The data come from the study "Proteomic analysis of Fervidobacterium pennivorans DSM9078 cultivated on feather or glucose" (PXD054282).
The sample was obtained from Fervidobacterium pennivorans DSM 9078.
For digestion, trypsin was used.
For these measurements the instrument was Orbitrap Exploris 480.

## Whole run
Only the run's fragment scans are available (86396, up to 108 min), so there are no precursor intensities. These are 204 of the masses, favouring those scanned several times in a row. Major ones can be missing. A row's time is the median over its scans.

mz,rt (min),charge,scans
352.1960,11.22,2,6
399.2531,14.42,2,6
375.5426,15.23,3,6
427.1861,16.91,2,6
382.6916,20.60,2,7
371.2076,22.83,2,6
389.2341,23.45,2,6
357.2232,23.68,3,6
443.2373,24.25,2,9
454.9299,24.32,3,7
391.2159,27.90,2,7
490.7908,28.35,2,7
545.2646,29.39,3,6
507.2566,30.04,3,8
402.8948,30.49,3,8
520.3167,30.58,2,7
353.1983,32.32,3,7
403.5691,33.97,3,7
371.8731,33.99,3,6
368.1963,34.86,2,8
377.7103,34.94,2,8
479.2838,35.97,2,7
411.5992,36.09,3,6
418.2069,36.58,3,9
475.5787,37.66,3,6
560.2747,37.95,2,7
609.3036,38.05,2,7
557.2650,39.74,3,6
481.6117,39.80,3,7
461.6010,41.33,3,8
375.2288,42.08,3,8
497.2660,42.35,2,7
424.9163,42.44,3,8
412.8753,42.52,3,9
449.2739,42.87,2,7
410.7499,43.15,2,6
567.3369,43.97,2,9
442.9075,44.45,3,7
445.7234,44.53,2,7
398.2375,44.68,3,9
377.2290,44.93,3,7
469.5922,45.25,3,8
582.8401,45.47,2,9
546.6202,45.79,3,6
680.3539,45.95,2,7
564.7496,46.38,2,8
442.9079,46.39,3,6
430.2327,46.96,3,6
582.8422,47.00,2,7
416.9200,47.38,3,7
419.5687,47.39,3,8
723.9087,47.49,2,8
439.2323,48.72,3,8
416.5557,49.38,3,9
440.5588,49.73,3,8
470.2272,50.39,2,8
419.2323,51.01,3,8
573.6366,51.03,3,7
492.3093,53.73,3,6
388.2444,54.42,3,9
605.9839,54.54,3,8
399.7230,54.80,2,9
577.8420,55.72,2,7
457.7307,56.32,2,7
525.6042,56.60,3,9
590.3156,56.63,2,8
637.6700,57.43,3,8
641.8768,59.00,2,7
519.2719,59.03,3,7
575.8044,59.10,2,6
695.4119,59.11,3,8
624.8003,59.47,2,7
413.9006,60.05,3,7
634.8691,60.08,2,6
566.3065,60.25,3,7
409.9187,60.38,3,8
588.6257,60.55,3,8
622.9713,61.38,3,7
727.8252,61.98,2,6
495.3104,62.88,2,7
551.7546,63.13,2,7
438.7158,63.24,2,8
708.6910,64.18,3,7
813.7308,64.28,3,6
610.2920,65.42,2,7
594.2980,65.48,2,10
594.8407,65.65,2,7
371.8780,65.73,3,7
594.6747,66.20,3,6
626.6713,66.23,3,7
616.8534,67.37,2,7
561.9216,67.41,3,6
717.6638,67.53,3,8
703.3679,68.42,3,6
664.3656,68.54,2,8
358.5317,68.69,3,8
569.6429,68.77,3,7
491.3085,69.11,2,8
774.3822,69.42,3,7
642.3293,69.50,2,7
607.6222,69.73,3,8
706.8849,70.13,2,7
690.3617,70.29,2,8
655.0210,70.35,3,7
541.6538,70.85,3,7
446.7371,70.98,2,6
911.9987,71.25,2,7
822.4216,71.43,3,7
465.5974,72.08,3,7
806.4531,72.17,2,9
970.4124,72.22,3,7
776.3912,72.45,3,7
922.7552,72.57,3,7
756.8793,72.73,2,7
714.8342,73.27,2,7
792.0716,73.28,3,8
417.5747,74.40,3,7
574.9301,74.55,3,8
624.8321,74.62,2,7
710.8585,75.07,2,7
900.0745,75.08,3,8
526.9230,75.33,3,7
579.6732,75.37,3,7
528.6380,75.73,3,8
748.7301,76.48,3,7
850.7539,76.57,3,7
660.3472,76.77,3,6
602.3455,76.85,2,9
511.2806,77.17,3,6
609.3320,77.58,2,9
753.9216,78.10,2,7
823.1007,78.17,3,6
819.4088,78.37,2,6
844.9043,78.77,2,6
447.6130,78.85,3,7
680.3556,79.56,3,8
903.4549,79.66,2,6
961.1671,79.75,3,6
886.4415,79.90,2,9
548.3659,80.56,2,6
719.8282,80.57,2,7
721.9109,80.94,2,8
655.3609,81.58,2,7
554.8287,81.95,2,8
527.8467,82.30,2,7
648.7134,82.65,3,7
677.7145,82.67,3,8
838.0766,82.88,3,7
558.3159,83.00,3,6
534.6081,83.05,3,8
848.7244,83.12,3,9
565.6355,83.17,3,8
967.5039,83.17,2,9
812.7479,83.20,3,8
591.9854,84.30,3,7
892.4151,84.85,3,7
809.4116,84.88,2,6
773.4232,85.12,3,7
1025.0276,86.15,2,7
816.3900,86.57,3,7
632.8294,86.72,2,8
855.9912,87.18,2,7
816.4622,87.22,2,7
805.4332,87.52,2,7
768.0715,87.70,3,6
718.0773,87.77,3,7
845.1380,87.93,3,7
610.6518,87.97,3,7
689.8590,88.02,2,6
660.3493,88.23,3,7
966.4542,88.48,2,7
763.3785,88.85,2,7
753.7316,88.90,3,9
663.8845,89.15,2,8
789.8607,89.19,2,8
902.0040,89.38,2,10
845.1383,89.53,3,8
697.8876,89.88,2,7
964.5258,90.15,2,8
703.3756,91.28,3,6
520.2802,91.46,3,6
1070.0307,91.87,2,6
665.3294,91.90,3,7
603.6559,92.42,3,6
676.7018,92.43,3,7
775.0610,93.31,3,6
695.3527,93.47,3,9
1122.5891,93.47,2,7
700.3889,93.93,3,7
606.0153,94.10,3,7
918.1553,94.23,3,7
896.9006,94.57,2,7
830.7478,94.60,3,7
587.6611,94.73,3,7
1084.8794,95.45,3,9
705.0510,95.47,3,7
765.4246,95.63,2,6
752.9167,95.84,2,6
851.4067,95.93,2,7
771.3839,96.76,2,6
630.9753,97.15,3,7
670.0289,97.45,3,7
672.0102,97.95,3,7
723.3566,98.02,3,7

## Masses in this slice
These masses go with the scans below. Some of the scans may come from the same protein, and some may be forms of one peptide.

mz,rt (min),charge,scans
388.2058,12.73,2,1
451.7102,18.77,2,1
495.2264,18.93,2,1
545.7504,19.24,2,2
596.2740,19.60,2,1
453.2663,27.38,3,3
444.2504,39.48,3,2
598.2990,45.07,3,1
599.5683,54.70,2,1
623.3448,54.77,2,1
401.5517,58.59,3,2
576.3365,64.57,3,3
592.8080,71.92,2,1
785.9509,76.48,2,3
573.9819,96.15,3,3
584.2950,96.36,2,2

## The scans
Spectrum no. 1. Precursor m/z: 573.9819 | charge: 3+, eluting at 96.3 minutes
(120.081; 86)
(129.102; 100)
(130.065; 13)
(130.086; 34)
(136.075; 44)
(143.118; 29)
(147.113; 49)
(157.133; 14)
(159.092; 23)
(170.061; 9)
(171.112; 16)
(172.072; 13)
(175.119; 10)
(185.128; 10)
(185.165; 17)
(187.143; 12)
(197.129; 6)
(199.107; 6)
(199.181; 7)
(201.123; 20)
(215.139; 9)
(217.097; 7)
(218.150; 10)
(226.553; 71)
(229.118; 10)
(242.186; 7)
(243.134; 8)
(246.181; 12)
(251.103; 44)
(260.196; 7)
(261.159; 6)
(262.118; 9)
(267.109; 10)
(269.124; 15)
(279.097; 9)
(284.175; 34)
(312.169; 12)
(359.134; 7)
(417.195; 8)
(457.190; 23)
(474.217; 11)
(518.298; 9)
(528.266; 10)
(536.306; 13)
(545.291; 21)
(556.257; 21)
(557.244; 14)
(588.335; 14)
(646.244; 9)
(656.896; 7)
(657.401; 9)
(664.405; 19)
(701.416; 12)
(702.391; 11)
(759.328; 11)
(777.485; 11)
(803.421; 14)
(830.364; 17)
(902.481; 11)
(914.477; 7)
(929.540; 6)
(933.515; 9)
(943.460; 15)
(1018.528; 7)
Putative peptide: DYEHTIALLKEFLK, firm
From: Peptidase family protein (Ferpe_1344, H9UD28)
Peaks accounted for:
mz,ion
147.113,y_1
260.196,y_2
536.306,y_4
664.405,y_5
777.485,y_6
656.896,y_11^2+
279.097,b_2
646.244,b_5
759.328,b_6
830.364,b_7
129.102,y_1-H2O
130.086,y_1-NH3
242.186,y_2-H2O
518.298,y_4-H2O
251.103,a_2
120.081,F immonium
136.075,Y immonium
657.401,y_11^2+ 13C

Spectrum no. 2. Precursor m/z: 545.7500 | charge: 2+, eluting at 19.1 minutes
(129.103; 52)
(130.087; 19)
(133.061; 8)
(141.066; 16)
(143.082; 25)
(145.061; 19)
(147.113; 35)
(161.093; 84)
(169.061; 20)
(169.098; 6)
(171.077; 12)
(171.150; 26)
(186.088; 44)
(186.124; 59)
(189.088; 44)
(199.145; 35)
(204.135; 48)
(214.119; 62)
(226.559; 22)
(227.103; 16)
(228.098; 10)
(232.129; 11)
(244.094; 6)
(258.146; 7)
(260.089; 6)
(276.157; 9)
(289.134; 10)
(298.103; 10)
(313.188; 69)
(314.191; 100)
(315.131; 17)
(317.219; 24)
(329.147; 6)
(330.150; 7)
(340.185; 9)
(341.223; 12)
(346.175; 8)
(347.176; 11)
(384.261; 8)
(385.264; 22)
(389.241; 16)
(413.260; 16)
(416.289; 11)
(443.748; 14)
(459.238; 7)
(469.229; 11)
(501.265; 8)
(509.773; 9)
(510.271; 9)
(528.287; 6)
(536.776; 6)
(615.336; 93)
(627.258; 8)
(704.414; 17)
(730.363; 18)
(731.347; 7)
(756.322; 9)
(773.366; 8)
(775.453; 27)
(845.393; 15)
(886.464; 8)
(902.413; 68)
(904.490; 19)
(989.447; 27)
Putative peptide: TSGDDPELEK, firm
From: Peptidase family protein (Ferpe_1344, H9UD28)
Peaks accounted for:
mz,ion
147.113,y_1
276.157,y_2
389.241,y_3
615.336,y_5
730.363,y_6
845.393,y_7
902.413,y_8
989.447,y_9
189.088,b_2
129.103,y_1-H2O
130.087,y_1-NH3
258.146,y_2-H2O
171.077,b_2-H2O
228.098,b_3-H2O
161.093,a_2
260.089,int(SGD)
340.185,int(PEL)
469.229,int(PELE)

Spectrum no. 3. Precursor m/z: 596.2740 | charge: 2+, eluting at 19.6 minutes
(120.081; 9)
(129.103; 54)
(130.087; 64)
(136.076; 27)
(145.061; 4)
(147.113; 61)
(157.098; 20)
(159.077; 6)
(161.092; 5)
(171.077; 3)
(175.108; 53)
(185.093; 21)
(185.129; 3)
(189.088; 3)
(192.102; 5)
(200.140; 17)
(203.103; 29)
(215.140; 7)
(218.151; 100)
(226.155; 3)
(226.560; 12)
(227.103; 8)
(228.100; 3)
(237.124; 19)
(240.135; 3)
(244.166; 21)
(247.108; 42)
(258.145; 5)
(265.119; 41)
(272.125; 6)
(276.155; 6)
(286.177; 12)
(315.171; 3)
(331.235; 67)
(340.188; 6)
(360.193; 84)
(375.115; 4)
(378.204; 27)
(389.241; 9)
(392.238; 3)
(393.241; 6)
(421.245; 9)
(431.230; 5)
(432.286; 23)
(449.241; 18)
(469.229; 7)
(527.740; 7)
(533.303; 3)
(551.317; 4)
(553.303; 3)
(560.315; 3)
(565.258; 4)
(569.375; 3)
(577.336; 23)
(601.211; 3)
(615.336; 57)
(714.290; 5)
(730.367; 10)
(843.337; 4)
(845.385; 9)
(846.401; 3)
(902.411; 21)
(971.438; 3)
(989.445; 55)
Compared with scan 2, the neutral mass is about 101.05 Da heavier. Recurring here: scan 2's y_1, y_2, y_3, y_5, y_6, y_7, y_8 and y_9.
Putative peptide: TTSGDDPELEK, firm
From: Peptidase family protein (Ferpe_1344, H9UD28)
Peaks accounted for:
mz,ion
147.113,y_1
276.155,y_2
389.241,y_3
615.336,y_5
730.367,y_6
845.385,y_7
902.411,y_8
989.445,y_9
203.103,b_2
129.103,y_1-H2O
130.087,y_1-NH3
258.145,y_2-H2O
971.438,y_9-H2O
185.093,b_2-H2O
272.125,b_3-H2O
175.108,a_2
340.188,int(PEL)
375.115,int(SGDD)
469.229,int(PELE)

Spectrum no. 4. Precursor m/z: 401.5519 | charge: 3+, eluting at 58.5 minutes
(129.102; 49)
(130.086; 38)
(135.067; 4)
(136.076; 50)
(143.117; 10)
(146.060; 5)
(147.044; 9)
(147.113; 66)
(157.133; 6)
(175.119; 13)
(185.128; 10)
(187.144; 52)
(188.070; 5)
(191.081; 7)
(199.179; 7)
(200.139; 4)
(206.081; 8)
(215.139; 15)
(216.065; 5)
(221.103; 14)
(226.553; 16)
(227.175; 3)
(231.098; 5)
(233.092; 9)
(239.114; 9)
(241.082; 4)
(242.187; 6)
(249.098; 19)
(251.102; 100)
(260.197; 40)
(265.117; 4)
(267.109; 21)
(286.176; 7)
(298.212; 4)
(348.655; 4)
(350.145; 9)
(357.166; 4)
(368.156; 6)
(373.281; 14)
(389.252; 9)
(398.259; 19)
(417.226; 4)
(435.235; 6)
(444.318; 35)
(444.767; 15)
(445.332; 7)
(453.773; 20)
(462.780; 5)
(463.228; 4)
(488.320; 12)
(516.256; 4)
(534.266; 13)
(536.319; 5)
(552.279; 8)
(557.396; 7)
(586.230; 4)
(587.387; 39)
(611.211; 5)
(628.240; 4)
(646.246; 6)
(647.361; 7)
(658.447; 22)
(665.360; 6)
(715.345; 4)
Relative to scan 1, this peptide measures about 517.29 Da lighter. Recurring here: scan 1's b_5, y_1 and y_2. Moved by the same mass, divided by the ion's charge: that scan's y_11^2+ to 398.259 (y_7^2+ here).
Putative peptide: DYEHTIALLK, firm
From: Peptidase family protein (Ferpe_1344, H9UD28)
Peaks accounted for:
mz,ion
147.113,y_1
260.197,y_2
373.281,y_3
187.144,y_3^2+
444.318,y_4
557.396,y_5
658.447,y_6
398.259,y_7^2+
462.780,y_8^2+
646.246,b_5
129.102,y_1-H2O
130.086,y_1-NH3
242.187,y_2-H2O
389.252,y_7-H2O^2+
453.773,y_8-H2O^2+
628.240,b_5-H2O
463.228,b_8-H2O^2+
251.102,a_2
157.133,int(IA-CO)
185.128,int(IA)
199.179,int(LL-CO)
215.139,int(TI)
221.103,int(HT-H2O)
227.175,int(LL)
239.114,int(HT)
249.098,int(EH-H2O)
267.109,int(EH)
286.176,int(TIA)
298.212,int(IAL)
350.145,int(EHT-H2O)
368.156,int(EHT)
136.076,Y immonium

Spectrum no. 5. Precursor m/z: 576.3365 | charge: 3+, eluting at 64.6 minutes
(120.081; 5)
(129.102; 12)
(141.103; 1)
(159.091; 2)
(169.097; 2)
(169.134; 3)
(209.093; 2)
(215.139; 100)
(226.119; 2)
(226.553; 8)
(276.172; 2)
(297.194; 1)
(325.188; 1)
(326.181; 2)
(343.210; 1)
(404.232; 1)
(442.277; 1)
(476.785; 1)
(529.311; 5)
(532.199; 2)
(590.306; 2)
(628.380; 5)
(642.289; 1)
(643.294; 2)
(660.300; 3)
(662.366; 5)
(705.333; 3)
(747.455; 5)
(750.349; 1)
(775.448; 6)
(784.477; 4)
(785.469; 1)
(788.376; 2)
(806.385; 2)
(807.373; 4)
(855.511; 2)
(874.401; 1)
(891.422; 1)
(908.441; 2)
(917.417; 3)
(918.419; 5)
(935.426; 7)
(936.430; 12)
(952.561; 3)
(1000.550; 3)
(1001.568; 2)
Putative peptide: RYALTGIPAGVVSVPAR, firm
From: Peptidase family protein (Ferpe_1344, H9UD28)
Peaks accounted for:
mz,ion
343.210,y_3
442.277,y_4
529.311,y_5
628.380,y_6
784.477,y_8
855.511,y_9
952.561,y_10
476.785,y_10^2+
662.366,b_6
775.448,b_7
326.181,y_3-NH3
747.455,a_7

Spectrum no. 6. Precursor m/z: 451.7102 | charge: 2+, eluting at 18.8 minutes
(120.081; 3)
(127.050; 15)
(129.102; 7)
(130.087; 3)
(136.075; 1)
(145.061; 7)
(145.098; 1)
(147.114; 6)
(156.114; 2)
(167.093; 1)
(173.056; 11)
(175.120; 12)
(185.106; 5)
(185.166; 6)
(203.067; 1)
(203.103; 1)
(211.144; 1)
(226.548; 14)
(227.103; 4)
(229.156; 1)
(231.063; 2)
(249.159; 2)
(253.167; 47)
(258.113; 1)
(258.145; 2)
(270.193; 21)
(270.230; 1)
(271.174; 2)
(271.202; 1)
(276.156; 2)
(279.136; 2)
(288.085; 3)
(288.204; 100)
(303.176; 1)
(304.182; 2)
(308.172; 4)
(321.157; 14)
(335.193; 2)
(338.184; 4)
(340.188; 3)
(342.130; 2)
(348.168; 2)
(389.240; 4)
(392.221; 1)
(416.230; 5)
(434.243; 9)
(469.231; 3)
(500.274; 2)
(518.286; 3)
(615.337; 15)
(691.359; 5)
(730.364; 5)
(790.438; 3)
Relative to scan 2, this peptide measures about 188.08 Da lighter. Recurring here: scan 2's y_1, y_2, y_3, y_5 and y_6.
Putative peptide: GDDPELEK, firm
From: Peptidase family protein (Ferpe_1344, H9UD28)
Peaks accounted for:
mz,ion
147.114,y_1
276.156,y_2
389.240,y_3
518.286,y_4
615.337,y_5
308.172,y_5^2+
730.364,y_6
173.056,b_2
288.085,b_3
129.102,y_1-H2O
130.087,y_1-NH3
258.145,y_2-H2O
500.274,y_4-H2O
145.061,a_2

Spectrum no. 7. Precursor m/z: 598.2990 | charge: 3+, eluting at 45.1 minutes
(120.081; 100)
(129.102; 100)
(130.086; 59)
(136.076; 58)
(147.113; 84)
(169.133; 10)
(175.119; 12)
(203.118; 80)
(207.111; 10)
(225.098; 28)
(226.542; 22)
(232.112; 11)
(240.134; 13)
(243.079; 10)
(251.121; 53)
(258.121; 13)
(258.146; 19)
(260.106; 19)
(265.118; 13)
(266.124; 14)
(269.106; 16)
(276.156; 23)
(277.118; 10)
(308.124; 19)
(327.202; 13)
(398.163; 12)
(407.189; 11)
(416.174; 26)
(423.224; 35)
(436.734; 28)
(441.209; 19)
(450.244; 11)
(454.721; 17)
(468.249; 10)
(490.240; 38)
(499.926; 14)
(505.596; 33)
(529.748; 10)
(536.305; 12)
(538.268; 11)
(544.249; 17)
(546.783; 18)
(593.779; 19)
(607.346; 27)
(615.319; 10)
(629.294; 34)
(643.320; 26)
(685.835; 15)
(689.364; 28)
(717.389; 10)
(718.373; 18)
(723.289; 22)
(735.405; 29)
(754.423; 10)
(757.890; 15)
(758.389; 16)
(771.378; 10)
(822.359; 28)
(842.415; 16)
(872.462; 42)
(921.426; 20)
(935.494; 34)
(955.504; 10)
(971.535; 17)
Putative peptide: FMHSGYVVHQAIFEK, firm
From: Peptidase family protein (Ferpe_1344, H9UD28)
Peaks accounted for:
mz,ion
147.113,y_1
276.156,y_2
423.224,y_3
536.305,y_4
607.346,y_5
735.405,y_6
872.462,y_7
436.734,y_7^2+
971.535,y_8
689.364,y_12^2+
757.890,y_13^2+
505.596,y_13^3+
416.174,b_3
723.289,b_6
822.359,b_7
921.426,b_8
529.748,b_9^2+
593.779,b_10^2+
629.294,b_11^2+
685.835,b_12^2+
129.102,y_1-H2O
130.086,y_1-NH3
258.146,y_2-H2O
717.389,y_6-H2O
718.373,y_6-NH3
398.163,b_3-H2O
251.121,a_2
225.098,int(HS)
266.124,int(HQ)
269.106,int(MH)
277.118,int(FE)
308.124,int(SGY)
407.189,int(SGYV)
450.244,int(HQAI)
120.081,F immonium
136.076,Y immonium
758.389,y_13^2+ 13C

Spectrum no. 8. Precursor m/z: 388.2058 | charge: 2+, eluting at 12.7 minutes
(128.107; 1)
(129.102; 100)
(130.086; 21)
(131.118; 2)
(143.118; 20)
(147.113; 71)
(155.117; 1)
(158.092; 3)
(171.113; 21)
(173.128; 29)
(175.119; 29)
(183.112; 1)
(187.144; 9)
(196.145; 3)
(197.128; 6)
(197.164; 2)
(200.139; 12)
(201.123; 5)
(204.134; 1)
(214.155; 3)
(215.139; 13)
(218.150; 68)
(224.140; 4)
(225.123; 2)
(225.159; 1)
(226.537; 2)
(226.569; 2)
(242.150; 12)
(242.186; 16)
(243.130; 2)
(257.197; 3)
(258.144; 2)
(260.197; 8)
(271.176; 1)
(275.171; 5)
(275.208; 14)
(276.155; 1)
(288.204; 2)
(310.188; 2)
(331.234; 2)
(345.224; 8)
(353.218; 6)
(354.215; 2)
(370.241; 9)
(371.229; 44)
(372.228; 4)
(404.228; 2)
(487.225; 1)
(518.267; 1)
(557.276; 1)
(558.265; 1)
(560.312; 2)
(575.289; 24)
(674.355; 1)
Putative peptide: TVGGTNAR, fair
From: Peptidase family protein (Ferpe_1344, H9UD28), if the peptide is right
Peaks accounted for:
mz,ion
175.119,y_1
518.267,y_5
575.289,y_6
674.355,y_7
201.123,b_2
258.144,b_3
158.092,y_1-NH3
557.276,y_6-H2O
558.265,y_6-NH3
183.112,b_2-H2O
173.128,a_2

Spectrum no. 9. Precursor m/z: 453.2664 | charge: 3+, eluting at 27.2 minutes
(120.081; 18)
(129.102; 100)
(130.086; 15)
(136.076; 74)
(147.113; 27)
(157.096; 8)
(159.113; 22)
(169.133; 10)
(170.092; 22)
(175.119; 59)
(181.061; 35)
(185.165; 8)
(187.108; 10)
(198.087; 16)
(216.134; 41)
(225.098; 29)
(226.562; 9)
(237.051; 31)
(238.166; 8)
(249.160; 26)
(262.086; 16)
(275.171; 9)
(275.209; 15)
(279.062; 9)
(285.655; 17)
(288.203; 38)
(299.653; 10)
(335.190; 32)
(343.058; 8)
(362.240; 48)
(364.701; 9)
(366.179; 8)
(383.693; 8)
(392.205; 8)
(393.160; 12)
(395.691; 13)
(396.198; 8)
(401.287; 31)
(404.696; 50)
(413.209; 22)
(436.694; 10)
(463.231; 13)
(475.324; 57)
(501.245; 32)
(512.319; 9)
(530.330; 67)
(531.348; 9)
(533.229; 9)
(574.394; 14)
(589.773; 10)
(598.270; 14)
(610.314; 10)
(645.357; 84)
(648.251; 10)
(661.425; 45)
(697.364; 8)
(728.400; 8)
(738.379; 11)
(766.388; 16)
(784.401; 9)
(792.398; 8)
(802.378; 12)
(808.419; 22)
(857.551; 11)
Putative peptide: YIHSPVSVISKK, firm
From: Peptidase family protein (Ferpe_1344, H9UD28)
Peaks accounted for:
mz,ion
147.113,y_1
275.209,y_2
362.240,y_3
475.324,y_4
238.166,y_4^2+
574.394,y_5
661.425,y_6
857.551,y_8
501.245,b_4
299.653,b_5^2+
697.364,b_6
784.401,b_7
129.102,y_1-H2O
130.086,y_1-NH3
396.198,b_3-H2O
766.388,b_7-H2O
249.160,a_2
136.076,Y immonium
Probably mixed in: NM(+15.99)DEILR (2+), giving y_1 175.119, b_2 262.086, y_2 288.203, y_3 401.287, y_4 530.330, y_5 645.357, y_6 792.398

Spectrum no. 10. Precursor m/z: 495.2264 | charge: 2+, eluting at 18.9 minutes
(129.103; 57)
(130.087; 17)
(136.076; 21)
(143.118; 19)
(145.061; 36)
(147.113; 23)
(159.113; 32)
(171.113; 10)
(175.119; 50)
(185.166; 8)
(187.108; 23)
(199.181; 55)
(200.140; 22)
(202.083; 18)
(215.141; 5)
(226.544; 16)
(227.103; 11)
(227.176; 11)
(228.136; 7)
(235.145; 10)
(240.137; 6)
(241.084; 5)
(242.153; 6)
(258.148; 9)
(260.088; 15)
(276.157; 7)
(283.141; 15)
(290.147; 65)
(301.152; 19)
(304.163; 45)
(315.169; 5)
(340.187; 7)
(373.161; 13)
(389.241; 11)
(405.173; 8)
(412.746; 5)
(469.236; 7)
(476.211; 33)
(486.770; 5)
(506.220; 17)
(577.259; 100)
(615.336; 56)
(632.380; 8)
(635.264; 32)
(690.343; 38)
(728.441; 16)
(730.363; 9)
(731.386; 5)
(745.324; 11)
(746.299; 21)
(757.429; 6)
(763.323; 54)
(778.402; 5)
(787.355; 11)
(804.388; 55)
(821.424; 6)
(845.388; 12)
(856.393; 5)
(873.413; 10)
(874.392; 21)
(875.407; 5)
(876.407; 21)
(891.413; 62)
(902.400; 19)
Against scan 6, the neutral mass is about 87.03 Da heavier. The peaks in common include scan 6's y_1, y_2, y_3, y_5 and y_6. Moved by the same mass: scan 6's b_2 to 260.088 (b_3 here).
Putative peptide: SGDDPELEK, firm
From: Peptidase family protein (Ferpe_1344, H9UD28)
Peaks accounted for:
mz,ion
147.113,y_1
276.157,y_2
389.241,y_3
615.336,y_5
730.363,y_6
845.388,y_7
145.061,b_2
260.088,b_3
129.103,y_1-H2O
130.087,y_1-NH3
258.148,y_2-H2O

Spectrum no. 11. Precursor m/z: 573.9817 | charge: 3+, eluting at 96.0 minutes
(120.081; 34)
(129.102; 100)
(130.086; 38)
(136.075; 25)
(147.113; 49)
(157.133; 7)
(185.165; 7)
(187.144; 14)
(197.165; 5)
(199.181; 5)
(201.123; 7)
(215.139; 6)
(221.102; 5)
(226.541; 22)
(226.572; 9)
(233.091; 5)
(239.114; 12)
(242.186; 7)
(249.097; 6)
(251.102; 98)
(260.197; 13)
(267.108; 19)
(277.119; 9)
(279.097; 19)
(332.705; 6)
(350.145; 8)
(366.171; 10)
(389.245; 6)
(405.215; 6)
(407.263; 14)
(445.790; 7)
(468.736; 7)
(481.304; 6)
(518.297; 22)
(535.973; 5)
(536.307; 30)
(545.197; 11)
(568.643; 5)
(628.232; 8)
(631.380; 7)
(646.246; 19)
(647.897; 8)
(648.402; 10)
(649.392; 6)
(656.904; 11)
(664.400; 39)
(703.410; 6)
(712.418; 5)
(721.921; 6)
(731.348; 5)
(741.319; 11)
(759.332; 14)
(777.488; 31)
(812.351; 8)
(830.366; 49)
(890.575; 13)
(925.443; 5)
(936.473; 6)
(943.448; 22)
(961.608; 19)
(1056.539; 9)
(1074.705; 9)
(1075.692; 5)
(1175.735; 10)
The same precursor as scan 1 and at about the same time. Recurring here: that scan's b_6, b_7, y_1, y_2, y_4, y_5, y_6 and y_11^2+.
Putative peptide: DYEHTIALLKEFLK, firm
From: Peptidase family protein (Ferpe_1344, H9UD28)
Peaks accounted for:
mz,ion
147.113,y_1
260.197,y_2
407.263,y_3
536.307,y_4
664.400,y_5
332.705,y_5^2+
777.488,y_6
389.245,y_6^2+
890.575,y_7
445.790,y_7^2+
961.608,y_8
481.304,y_8^2+
1074.705,y_9
1175.735,y_10
656.904,y_11^2+
279.097,b_2
545.197,b_4
646.246,b_5
759.332,b_6
830.366,b_7
943.448,b_8
1056.539,b_9
129.102,y_1-H2O
130.086,y_1-NH3
242.186,y_2-H2O
518.297,y_4-H2O
647.897,y_11-H2O^2+
712.418,y_12-H2O^2+
628.232,b_5-H2O
741.319,b_6-H2O
812.351,b_7-H2O
925.443,b_8-H2O
251.102,a_2
187.144,int(TI-CO)
215.139,int(TI)
221.102,int(HT-H2O)
239.114,int(HT)
249.097,int(EH-H2O)
267.108,int(EH)
277.119,int(EF)
405.215,int(KEF)
120.081,F immonium
136.075,Y immonium
648.402,y_11-H2O^2+ 13C

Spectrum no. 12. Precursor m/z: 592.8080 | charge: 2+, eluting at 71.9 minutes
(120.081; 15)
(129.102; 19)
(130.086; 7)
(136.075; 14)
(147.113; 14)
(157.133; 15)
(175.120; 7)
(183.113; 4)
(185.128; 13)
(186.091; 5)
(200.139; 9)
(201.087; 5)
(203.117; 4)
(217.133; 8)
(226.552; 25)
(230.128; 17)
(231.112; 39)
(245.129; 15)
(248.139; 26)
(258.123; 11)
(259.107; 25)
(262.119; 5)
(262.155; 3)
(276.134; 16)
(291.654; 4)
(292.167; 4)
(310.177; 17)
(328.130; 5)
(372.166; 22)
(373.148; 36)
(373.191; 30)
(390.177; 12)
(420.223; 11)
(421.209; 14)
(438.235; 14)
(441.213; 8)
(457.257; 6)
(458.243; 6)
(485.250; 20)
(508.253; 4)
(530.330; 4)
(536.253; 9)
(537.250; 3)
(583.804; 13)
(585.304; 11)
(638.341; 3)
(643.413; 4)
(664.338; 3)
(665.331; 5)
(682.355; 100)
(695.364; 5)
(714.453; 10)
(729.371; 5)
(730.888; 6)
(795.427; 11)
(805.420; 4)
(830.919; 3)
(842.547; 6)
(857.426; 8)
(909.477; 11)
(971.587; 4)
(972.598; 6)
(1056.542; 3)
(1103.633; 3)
Putative peptide: QFNIPFQYK, firm
From: Peptidase family protein (Ferpe_1344, H9UD28)
Peaks accounted for:
mz,ion
147.113,y_1
310.177,y_2
438.235,y_3
585.304,y_4
682.355,y_5
909.477,y_7
1056.542,y_8
276.134,b_2
390.177,b_3
129.102,y_1-H2O
130.086,y_1-NH3
292.167,y_2-H2O
420.223,y_3-H2O
421.209,y_3-NH3
665.331,y_5-NH3
258.123,b_2-H2O
259.107,b_2-NH3
372.166,b_3-H2O
373.148,b_3-NH3
485.250,b_4-H2O
729.371,b_6-H2O
857.426,b_7-H2O
248.139,a_2
583.804,precursor-H2O^2+
217.133,int(PF-CO)
245.129,int(PF)
262.119,int(FN)
536.253,int(PFQY)
120.081,F immonium
136.075,Y immonium

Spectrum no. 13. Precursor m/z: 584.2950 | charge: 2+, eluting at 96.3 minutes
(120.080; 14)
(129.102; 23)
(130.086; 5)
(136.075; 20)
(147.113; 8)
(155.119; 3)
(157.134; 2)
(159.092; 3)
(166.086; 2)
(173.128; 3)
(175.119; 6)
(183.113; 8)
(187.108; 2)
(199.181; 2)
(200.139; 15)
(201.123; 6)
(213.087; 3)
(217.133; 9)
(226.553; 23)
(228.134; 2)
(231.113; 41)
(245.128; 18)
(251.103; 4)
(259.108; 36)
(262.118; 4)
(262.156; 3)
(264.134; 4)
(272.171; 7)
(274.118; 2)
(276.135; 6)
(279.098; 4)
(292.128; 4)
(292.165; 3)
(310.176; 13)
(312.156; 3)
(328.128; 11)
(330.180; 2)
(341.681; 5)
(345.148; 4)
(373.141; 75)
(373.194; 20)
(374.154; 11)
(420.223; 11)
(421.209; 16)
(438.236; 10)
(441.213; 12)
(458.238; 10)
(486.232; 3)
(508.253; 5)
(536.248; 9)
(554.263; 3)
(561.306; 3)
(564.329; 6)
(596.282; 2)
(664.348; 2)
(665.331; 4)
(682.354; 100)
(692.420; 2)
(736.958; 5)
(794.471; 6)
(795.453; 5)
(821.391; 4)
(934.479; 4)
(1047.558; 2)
Relative to scan 12, this peptide measures about 17.03 Da lighter. Recurring here: scan 12's y_1, y_2, y_3 and y_5. Moved by the same mass: that scan's b_2 to 259.108.
Putative peptide: (-17.03)-QFNIPFQYK, firm
From: Peptidase family protein (Ferpe_1344, H9UD28)
Peaks accounted for:
mz,ion
147.113,y_1
310.176,y_2
438.236,y_3
682.354,y_5
341.681,y_5^2+
259.108,b_2
486.232,b_4
129.102,y_1-H2O
130.086,y_1-NH3
292.165,y_2-H2O
420.223,y_3-H2O
421.209,y_3-NH3
665.331,y_5-NH3
231.113,a_2
458.238,a_4
200.139,int(NI-CO)
217.133,int(PF-CO)
228.134,int(NI)
245.128,int(PF)
262.118,int(FN)
264.134,int(QY-CO)
276.135,int(FQ)
292.128,int(QY)
536.248,int(PFQY)
120.080,F immonium
136.075,Y immonium

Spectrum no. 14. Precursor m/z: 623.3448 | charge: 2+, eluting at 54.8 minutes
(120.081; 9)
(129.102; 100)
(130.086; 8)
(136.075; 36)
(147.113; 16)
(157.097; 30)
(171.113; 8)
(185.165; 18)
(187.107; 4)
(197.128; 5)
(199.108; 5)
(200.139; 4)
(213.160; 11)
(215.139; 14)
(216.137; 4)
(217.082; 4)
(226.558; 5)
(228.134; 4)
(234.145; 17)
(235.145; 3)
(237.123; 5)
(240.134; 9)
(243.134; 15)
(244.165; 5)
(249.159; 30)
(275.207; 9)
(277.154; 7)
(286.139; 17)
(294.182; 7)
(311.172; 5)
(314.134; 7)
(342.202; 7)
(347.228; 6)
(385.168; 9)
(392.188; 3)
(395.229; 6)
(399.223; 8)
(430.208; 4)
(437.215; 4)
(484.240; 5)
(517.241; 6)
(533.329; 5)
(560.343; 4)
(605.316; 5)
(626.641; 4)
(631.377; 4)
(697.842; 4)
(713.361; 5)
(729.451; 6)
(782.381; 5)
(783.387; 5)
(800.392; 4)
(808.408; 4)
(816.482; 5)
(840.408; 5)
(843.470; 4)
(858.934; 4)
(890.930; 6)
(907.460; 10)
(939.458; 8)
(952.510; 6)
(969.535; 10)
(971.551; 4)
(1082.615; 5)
Putative peptide: YIH(+15.99)SPVSVISK, good
From: Peptidase family protein (Ferpe_1344, H9UD28)
Peaks accounted for:
mz,ion
147.113,y_1
234.145,y_2
347.228,y_3
533.329,y_5
729.451,y_7
816.482,y_8
969.535,y_9
1082.615,y_10
277.154,b_2
430.208,b_3
517.241,b_4
713.361,b_6
800.392,b_7
129.102,y_1-H2O
130.086,y_1-NH3
216.137,y_2-H2O
952.510,y_9-NH3
782.381,b_7-H2O
249.159,a_2
437.215,int(H(+15.99)SPV)
136.075,Y immonium

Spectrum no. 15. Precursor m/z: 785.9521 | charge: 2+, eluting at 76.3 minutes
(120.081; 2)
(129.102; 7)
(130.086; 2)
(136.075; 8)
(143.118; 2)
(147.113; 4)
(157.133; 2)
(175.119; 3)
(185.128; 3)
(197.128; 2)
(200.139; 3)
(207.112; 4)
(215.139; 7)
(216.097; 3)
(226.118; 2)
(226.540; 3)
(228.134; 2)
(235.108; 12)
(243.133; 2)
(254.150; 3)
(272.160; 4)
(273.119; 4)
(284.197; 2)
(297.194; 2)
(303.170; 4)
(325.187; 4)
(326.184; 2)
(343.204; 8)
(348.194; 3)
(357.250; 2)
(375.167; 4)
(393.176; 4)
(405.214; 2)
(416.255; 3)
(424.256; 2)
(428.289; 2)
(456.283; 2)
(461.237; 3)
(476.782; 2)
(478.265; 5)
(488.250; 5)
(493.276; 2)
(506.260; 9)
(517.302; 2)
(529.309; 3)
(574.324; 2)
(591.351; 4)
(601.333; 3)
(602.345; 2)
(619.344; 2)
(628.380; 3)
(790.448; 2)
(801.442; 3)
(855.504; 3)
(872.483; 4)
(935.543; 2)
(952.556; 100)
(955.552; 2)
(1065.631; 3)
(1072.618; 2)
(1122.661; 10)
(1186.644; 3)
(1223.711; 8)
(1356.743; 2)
Against scan 5, this peptide measures about 156.10 Da lighter. Recurring here: that scan's y_3, y_5, y_6, y_9, y_10 and y_10^2+. Shifted by that mass: that scan's b_6 to 506.260 (b_5 here), b_7 to 619.344 (b_6 here).
Putative peptide: YALTGIPAGVVSVPAR, firm
From: Peptidase family protein (Ferpe_1344, H9UD28)
Peaks accounted for:
mz,ion
175.119,y_1
343.204,y_3
529.309,y_5
628.380,y_6
855.504,y_9
952.556,y_10
476.782,y_10^2+
1065.631,y_11
1122.661,y_12
1223.711,y_13
235.108,b_2
348.194,b_3
506.260,b_5
619.344,b_6
326.184,y_3-NH3
488.250,b_5-H2O
601.333,b_6-H2O
207.112,a_2
478.265,a_5
591.351,a_6
157.133,int(AL-CO)
185.128,int(AL)
197.128,int(VP)
215.139,int(LT)
226.118,int(PAG)
228.134,int(AGV)
254.150,int(LTG-H2O)
272.160,int(LTG)
325.187,int(PAGV)
424.256,int(PAGVV)
136.075,Y immonium

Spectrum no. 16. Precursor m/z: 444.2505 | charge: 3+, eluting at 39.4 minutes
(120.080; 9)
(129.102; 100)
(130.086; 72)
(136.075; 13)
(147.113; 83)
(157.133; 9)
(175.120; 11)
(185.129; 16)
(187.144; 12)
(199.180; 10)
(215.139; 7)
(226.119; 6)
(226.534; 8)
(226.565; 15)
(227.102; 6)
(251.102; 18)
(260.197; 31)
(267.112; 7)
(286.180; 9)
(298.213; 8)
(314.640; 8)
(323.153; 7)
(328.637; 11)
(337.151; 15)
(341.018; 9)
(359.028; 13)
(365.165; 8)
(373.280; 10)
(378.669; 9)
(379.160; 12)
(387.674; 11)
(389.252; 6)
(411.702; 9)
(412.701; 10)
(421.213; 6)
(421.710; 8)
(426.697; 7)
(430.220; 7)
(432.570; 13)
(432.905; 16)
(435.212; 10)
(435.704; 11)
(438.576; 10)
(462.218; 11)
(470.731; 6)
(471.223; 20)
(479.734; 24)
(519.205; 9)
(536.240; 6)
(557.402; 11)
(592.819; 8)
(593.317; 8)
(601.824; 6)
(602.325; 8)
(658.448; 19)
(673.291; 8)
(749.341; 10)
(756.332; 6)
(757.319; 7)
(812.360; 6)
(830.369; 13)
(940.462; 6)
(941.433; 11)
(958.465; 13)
Compared with scan 4, the neutral mass is about 128.10 Da heavier. The peaks in common include scan 4's y_1, y_2, y_3, y_3^2+, y_5 and y_6.
Putative peptide: KDYEHTIALLK, firm
From: Peptidase family protein (Ferpe_1344, H9UD28)
Peaks accounted for:
mz,ion
147.113,y_1
260.197,y_2
373.280,y_3
187.144,y_3^2+
557.402,y_5
658.448,y_6
601.824,y_10^2+
536.240,b_4
673.291,b_5
337.151,b_5^2+
387.674,b_6^2+
958.465,b_8
479.734,b_8^2+
592.819,b_10^2+
129.102,y_1-H2O
130.086,y_1-NH3
389.252,y_7-H2O^2+
226.119,b_2-H2O
227.102,b_2-NH3
519.205,b_4-NH3
328.637,b_5-NH3^2+
756.332,b_6-H2O
757.319,b_6-NH3
378.669,b_6-H2O^2+
379.160,b_6-NH3^2+
435.212,b_7-H2O^2+
435.704,b_7-NH3^2+
941.433,b_8-NH3
470.731,b_8-H2O^2+
471.223,b_8-NH3^2+
438.576,precursor-NH3^3+
157.133,int(IA-CO)
185.129,int(IA)
215.139,int(TI)
298.213,int(IAL)
136.075,Y immonium
593.317,b_10^2+ 13C
602.325,y_10^2+ 13C

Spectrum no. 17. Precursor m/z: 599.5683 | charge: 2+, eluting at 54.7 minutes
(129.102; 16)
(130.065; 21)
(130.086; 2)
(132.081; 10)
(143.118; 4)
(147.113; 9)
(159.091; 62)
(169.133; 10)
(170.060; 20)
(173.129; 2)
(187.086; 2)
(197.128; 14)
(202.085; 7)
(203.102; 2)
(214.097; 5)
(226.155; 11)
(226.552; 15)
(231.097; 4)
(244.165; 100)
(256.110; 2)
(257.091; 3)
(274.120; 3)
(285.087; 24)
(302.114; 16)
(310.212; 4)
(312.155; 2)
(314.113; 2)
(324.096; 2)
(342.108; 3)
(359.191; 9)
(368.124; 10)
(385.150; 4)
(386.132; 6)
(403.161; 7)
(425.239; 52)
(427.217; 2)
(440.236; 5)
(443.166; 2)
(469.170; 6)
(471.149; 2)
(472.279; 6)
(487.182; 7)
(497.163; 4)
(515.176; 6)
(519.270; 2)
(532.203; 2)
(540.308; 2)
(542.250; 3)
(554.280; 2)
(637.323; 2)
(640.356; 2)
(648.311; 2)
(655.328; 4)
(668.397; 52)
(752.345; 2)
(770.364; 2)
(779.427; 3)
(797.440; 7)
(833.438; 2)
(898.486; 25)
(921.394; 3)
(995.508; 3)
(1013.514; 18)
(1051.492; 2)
Putative peptide: no confident match
Seems to contain ions of: WDTEPVIDPK (2+), giving y_1 147.113, y_2 244.165, b_2 302.114, y_3 359.191, b_3 403.161, y_4 472.279, b_4 532.203, y_6 668.397, y_7 797.440, y_8 898.486, y_9 1013.514

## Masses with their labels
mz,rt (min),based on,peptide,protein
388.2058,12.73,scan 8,TVGGTNAR (uncertain),"Peptidase family protein (H9UD28), if the peptide is right"
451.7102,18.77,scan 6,GDDPELEK,Peptidase family protein (H9UD28)
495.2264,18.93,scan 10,SGDDPELEK,Peptidase family protein (H9UD28)
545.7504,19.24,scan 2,TSGDDPELEK,Peptidase family protein (H9UD28)
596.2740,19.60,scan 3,TTSGDDPELEK,Peptidase family protein (H9UD28)
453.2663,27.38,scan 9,YIHSPVSVISKK,Peptidase family protein (H9UD28)
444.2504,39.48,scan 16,KDYEHTIALLK,Peptidase family protein (H9UD28)
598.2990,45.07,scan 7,FMHSGYVVHQAIFEK,Peptidase family protein (H9UD28)
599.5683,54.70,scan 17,unlabelled,-
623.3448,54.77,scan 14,YIH(+15.99)SPVSVISK,Peptidase family protein (H9UD28)
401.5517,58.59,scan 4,DYEHTIALLK,Peptidase family protein (H9UD28)
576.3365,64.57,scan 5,RYALTGIPAGVVSVPAR,Peptidase family protein (H9UD28)
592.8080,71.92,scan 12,QFNIPFQYK,Peptidase family protein (H9UD28)
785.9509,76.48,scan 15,YALTGIPAGVVSVPAR,Peptidase family protein (H9UD28)
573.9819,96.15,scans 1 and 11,DYEHTIALLKEFLK,Peptidase family protein (H9UD28)
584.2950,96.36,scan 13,(-17.03)-QFNIPFQYK,Peptidase family protein (H9UD28)

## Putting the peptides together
- Scans 1, 2, 3, 4, 5, 6, 7, 9, 10, 11, 12, 13, 14, 15 and 16: 13 peptides of Peptidase family protein (Ferpe_1344, H9UD28). These scans cover residues 224-234, 249-263, 270-278 and 289-331 of its 335 residues. Scan 8 may belong here too.